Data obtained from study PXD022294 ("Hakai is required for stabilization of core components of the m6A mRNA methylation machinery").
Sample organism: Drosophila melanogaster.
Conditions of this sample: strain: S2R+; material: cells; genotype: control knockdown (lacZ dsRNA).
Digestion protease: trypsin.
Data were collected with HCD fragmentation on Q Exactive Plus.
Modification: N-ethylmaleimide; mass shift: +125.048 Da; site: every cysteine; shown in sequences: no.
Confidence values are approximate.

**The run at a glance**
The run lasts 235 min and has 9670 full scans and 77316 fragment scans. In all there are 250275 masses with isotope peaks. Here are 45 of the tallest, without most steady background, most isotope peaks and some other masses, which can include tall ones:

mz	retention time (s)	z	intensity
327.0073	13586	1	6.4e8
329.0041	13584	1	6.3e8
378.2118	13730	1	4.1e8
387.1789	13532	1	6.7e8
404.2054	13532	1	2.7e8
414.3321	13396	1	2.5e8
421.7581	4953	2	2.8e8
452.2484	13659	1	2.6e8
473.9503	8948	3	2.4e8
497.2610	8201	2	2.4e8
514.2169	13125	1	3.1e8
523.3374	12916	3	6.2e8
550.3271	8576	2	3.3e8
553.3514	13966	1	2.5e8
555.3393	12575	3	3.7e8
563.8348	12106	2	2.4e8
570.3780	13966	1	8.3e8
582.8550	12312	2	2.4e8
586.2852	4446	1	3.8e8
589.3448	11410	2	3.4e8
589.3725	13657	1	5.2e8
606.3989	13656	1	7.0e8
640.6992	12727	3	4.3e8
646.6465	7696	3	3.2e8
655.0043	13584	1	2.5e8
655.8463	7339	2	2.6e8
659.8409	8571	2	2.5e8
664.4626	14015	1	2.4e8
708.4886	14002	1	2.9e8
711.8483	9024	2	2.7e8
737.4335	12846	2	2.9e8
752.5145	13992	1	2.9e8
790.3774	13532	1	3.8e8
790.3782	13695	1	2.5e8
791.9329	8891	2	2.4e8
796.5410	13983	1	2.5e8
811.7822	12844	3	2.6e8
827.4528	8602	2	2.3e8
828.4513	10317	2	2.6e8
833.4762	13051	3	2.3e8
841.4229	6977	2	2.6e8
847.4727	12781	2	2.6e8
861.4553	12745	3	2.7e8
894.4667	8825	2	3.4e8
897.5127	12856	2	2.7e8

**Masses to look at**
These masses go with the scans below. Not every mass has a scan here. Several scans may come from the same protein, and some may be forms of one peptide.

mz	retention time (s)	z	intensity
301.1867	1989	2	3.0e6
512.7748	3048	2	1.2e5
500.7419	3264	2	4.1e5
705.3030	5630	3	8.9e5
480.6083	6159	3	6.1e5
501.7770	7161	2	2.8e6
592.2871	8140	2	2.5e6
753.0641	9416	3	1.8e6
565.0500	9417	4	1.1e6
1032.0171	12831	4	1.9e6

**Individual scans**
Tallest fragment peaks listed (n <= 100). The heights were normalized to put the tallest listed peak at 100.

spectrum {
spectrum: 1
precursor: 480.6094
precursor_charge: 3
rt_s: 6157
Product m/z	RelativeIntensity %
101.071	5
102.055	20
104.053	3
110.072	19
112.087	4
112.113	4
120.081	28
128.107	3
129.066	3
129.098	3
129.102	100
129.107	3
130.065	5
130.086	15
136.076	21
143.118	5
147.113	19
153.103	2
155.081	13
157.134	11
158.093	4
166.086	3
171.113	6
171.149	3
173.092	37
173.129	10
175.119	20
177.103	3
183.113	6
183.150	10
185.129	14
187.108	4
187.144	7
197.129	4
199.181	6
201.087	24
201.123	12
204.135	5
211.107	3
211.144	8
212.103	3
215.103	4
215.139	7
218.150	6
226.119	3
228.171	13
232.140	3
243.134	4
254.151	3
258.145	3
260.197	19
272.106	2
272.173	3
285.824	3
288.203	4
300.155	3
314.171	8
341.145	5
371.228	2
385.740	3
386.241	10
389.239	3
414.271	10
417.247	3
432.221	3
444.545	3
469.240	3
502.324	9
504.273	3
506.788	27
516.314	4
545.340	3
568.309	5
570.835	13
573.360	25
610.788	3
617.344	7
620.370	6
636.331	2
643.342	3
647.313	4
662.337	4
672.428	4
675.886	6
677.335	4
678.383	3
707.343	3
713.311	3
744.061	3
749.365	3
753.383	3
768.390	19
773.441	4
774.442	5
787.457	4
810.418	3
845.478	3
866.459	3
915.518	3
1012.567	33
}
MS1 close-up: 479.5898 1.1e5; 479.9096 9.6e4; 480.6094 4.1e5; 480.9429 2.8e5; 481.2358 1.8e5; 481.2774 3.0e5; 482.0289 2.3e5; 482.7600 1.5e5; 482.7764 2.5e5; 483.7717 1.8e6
What each peak is: nothing assigned
Peptide: not identified

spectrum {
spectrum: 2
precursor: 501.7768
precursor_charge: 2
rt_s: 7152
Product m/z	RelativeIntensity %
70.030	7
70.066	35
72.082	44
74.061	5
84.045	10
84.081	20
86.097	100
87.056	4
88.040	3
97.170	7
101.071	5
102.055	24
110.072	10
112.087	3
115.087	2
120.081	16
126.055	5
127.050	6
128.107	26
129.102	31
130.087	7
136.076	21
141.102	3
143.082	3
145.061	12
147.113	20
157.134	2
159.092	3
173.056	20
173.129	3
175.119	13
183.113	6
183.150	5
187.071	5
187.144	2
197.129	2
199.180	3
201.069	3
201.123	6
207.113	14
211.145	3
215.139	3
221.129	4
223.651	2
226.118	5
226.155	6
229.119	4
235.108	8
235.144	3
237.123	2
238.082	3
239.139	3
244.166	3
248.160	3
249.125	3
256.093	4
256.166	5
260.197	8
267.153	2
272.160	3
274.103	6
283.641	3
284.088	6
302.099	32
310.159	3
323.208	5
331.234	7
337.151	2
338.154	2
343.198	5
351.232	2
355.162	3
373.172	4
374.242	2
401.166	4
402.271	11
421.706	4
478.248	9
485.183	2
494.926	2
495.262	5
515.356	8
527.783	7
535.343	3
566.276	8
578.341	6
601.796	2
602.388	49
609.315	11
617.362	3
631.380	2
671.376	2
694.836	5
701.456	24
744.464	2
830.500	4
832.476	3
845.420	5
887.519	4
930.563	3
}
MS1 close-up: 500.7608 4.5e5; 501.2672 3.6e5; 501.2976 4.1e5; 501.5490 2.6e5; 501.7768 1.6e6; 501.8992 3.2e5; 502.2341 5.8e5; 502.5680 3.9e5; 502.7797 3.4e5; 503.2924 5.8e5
What each peak is: y1 at 147.113, y2 at 260.197, y3 at 331.234, y4 at 402.271, y1-H2O at 129.102, y1-NH3 at 130.087, imm K-NH3 at 84.081, imm L/I at 86.097
Peptide: KLCMAALK
Confidence in the match: 0.40
Next best: -
Source protein: Vitamin D-binding protein (GC, Q3MHN5, Bos taurus), a common contaminant, if the peptide is right

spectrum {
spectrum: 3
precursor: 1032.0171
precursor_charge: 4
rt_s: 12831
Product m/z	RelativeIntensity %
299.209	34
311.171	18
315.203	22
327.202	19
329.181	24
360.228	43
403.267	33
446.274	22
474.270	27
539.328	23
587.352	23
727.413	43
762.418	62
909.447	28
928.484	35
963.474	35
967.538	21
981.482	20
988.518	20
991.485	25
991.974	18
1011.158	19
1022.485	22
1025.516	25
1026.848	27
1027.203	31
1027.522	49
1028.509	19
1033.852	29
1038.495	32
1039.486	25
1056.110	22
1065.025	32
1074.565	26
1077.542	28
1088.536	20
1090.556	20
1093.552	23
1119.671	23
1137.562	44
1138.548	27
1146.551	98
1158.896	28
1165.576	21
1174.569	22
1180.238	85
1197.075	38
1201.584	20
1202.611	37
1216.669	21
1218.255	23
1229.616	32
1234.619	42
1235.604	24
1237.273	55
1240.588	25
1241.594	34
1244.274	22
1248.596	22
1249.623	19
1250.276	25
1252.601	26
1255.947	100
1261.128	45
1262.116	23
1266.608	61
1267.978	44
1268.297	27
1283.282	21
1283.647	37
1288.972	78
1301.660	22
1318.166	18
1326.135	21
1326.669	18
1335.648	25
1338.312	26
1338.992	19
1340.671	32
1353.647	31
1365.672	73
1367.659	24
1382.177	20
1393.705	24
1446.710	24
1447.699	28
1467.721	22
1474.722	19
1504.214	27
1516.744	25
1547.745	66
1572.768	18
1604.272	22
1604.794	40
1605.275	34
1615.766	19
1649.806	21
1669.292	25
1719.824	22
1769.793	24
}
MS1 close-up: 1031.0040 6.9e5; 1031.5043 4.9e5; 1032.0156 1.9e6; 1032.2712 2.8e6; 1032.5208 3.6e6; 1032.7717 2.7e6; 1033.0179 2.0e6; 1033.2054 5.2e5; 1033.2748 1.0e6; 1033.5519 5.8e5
What each peak is: y3 at 403.267, y6 at 762.418, y7 at 909.447, y8 at 1038.495, y9 at 1137.562, y10 at 1266.608, y11 at 1365.672, y14 at 1649.806, y17++ at 991.485, y18++ at 1065.025, y19++ at 1146.551, y20++ at 1197.075, y21++ at 1261.128, y23++ at 1382.177, y24++ at 1446.710, y25++ at 1504.214, y26++ at 1547.745, y27++ at 1604.272, y30+++ at 1180.238, y33+++ at 1255.947, y34+++ at 1288.972, b3 at 360.228, b5 at 474.270, b6 at 587.352, b15 at 1604.794, y10-CH4SO at 1202.611, y10-H2O at 1248.596, y21-NH3++ at 1252.601, b22-H2O++ at 1229.616, a5 at 446.274, precursor-H2O++++ at 1027.522, internal NIV at 327.202, internal GGLT at 329.181
Peptide: IFVGGLTTEISDEEIKTYFGQFGNIVEVEM[+15.9949]PFDKQK
Confidence in the match: 0.99
Next best: -
Source protein: RNA-binding protein squid (sqd, Q08473)

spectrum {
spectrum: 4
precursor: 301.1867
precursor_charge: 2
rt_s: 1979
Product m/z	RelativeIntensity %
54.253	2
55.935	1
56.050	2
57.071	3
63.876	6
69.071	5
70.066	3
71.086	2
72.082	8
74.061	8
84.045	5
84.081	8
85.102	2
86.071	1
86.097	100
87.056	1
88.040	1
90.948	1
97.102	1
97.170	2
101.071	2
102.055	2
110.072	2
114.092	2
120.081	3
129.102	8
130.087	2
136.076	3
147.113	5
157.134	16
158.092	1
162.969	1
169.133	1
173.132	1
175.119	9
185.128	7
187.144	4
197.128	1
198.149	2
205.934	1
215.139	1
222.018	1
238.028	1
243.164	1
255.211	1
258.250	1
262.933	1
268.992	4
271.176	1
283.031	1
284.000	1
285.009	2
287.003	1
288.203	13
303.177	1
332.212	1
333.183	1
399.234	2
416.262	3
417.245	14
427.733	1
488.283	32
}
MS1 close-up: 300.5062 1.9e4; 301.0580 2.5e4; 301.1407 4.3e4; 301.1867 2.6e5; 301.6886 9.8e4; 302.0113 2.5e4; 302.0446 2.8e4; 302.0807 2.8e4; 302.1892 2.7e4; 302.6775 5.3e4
What each peak is: y1 at 147.113, y5 at 417.245, y6 at 488.283, b2 at 185.128, y1-H2O at 129.102, y1-NH3 at 130.087, a2 at 157.134, imm V at 72.082, imm K-NH3 at 84.081, imm L/I at 86.097
Peptide: IAGVGGK
Confidence in the match: 0.70
Next best: -
Source protein: GH25466p (Dmel\CG7724, Q9VVE3), if the peptide is right

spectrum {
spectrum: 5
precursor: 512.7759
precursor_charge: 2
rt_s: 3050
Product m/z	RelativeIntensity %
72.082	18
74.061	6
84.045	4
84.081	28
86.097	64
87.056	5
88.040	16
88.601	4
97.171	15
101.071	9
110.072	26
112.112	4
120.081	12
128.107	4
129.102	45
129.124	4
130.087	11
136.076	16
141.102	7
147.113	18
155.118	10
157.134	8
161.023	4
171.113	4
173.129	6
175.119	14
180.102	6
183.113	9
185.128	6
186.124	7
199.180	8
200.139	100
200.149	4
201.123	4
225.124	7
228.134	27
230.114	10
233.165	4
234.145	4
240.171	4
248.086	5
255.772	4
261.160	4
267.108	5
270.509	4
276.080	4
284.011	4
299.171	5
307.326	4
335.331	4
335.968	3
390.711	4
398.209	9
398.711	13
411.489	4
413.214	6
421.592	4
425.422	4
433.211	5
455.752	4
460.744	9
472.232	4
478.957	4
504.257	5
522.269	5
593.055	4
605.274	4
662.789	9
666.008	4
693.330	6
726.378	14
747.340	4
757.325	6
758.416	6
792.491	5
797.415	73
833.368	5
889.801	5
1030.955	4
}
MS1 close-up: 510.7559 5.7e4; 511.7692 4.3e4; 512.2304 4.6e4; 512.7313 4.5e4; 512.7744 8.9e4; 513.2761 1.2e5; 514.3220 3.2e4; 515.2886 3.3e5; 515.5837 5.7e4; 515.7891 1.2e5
What each peak is: y1 at 147.113, y3 at 413.214, y6 at 726.378, y7 at 797.415, y8++ at 455.752, b2 at 228.134, b3 at 299.171, y1-H2O at 129.102, y1-NH3 at 130.087, a1 at 87.056, a2 at 200.139, precursor-NH3++ at 504.257, internal IA-CO at 157.134, internal IA at 185.128, internal HE at 267.108, imm E-H2O at 84.045, imm K-NH3 at 84.081, imm L/I at 86.097, imm H at 110.072
Peptide: NIAAEIHEK
Confidence in the match: 0.55
Next best: -
Source protein: Eukaryotic translation initiation factor 5 (eIF5, Q9VXK6), if the peptide is right

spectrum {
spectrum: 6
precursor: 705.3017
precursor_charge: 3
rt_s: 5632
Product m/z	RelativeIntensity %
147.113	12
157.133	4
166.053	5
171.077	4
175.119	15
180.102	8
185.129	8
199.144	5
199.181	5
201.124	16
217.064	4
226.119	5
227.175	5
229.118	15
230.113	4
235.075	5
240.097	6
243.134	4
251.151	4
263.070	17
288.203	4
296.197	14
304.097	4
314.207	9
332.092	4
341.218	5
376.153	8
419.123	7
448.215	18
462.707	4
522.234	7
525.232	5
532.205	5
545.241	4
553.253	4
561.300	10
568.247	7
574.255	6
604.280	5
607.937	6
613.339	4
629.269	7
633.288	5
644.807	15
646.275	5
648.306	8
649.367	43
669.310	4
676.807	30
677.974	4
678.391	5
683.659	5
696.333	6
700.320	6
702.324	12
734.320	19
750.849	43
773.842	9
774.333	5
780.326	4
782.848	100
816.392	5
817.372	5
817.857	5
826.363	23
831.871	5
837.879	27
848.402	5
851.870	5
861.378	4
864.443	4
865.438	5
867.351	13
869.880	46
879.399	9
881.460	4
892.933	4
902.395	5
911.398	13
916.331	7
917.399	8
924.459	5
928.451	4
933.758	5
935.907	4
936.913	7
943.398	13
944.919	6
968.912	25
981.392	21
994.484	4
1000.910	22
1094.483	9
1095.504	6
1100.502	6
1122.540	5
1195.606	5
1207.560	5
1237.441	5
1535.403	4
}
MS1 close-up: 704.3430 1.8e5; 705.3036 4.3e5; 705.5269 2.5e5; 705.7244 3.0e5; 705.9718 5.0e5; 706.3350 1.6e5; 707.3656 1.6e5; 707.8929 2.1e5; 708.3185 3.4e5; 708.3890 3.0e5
What each peak is: nothing assigned
Peptide: no peptide assigned

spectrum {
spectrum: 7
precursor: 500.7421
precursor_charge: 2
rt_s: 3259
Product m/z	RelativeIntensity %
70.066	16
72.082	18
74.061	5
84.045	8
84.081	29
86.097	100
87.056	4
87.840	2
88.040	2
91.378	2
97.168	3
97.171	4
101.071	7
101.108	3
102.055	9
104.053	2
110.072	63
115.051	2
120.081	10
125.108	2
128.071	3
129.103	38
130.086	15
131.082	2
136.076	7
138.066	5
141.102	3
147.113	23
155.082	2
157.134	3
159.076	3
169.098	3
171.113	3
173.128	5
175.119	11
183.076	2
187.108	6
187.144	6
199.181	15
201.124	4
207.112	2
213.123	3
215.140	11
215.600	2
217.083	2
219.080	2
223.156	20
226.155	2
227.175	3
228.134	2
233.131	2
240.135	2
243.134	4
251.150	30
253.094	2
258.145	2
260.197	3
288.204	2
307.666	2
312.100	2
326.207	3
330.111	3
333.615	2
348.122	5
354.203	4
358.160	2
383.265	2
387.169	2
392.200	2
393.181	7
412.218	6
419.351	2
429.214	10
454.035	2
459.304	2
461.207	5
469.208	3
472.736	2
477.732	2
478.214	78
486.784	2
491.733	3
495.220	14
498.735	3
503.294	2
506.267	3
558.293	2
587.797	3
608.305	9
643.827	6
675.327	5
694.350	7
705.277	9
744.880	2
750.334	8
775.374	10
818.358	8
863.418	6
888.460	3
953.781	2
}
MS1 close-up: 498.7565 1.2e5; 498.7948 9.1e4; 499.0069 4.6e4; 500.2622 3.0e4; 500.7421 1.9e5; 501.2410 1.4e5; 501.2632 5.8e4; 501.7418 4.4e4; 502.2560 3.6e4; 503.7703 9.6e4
What each peak is: nothing assigned
Peptide: unknown

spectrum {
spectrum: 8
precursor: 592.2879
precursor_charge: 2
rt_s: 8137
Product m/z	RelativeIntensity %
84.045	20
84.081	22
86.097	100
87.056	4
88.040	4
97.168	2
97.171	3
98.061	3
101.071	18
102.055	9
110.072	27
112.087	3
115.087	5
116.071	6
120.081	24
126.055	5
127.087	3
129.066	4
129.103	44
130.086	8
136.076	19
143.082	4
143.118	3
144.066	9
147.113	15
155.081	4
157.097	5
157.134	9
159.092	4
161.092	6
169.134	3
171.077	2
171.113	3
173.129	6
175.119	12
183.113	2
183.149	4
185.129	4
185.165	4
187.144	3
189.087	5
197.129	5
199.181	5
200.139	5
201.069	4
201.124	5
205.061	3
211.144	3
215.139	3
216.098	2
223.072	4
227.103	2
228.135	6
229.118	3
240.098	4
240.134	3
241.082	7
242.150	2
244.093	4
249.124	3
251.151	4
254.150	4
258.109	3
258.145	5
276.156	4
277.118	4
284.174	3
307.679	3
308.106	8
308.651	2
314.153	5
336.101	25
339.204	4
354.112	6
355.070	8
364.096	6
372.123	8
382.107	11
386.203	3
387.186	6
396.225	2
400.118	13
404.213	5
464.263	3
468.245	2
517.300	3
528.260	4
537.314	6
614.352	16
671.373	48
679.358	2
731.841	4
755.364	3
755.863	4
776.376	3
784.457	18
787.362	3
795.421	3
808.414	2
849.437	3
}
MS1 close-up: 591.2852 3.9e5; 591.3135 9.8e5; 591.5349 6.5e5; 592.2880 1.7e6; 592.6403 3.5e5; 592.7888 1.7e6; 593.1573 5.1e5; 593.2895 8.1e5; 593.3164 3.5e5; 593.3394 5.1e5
What each peak is: nothing assigned
Peptide: not identified

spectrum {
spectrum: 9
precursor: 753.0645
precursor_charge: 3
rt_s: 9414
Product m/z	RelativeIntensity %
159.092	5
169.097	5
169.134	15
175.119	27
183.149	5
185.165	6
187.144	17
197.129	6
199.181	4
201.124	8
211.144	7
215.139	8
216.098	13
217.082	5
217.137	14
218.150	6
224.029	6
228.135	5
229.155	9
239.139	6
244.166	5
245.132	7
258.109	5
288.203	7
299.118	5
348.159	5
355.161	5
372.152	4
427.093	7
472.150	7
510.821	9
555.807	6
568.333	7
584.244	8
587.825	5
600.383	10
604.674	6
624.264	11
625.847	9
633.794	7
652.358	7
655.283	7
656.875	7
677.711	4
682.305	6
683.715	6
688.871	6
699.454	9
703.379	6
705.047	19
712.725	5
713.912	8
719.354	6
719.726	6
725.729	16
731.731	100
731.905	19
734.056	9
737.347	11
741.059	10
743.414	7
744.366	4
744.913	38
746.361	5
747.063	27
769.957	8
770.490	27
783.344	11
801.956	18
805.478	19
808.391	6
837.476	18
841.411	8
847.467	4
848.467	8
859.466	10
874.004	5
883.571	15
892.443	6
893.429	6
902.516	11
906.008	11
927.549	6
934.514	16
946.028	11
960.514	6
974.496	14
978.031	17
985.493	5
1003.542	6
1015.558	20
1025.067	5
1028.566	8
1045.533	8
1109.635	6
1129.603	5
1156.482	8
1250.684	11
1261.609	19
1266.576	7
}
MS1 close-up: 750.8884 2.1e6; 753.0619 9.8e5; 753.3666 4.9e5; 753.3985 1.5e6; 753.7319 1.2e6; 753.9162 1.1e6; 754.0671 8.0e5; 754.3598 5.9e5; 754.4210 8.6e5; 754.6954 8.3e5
What each peak is: y1 at 175.119, y2 at 288.203, y8 at 960.514, y11++ at 688.871, y13++ at 801.956, y14++ at 837.476, y15++ at 906.008, y16++ at 934.514, y17++ at 978.031, y18++ at 1028.566, y19+++ at 705.047, y20+++ at 734.056, b7 at 584.244, b8 at 655.283, b19++ at 985.493, y11-CH4SO++ at 656.875, y13-CH4SO++ at 769.957, y14-CH4SO++ at 805.478, y15-CH4SO++ at 874.004, y16-CH4SO++ at 902.516, y17-CH4SO++ at 946.028, b5-H2O at 372.152, precursor-CH4SO+++ at 731.731, precursor-H2O+++ at 747.063
Peptide: GSGTSGHALLLM[+15.9949]RPEELGFLR
Confidence in the match: 0.99
Next best: -
Source protein: Probable ATP-dependent RNA helicase pitchoune (pit, Q9VD51)

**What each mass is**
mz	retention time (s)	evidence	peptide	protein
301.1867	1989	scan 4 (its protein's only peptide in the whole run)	IAGVGGK (uncertain)	GH25466p (Q9VVE3), if the peptide is right (rests on one peptide)
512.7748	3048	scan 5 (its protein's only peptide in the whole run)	NIAAEIHEK (uncertain)	eIF5, if the peptide is right (rests on one peptide)
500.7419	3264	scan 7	unassigned	-
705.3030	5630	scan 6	unassigned	-
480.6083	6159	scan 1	unassigned	-
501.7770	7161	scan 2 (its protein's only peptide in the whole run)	KLCMAALK (only a guess)	GC of Bos taurus, a contaminant, if the peptide is right (rests on one peptide)
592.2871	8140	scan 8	unassigned	-
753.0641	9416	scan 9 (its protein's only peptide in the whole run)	GSGTSGHALLLM[+15.9949]RPEELGFLR	pit (rests on one peptide)
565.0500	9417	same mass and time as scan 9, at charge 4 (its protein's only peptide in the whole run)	GSGTSGHALLLM[+15.9949]RPEELGFLR	pit (rests on one peptide)
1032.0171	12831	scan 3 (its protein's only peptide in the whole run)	IFVGGLTTEISDEEIKTYFGQFGNIVEVEM[+15.9949]PFDKQK	sqd (rests on one peptide)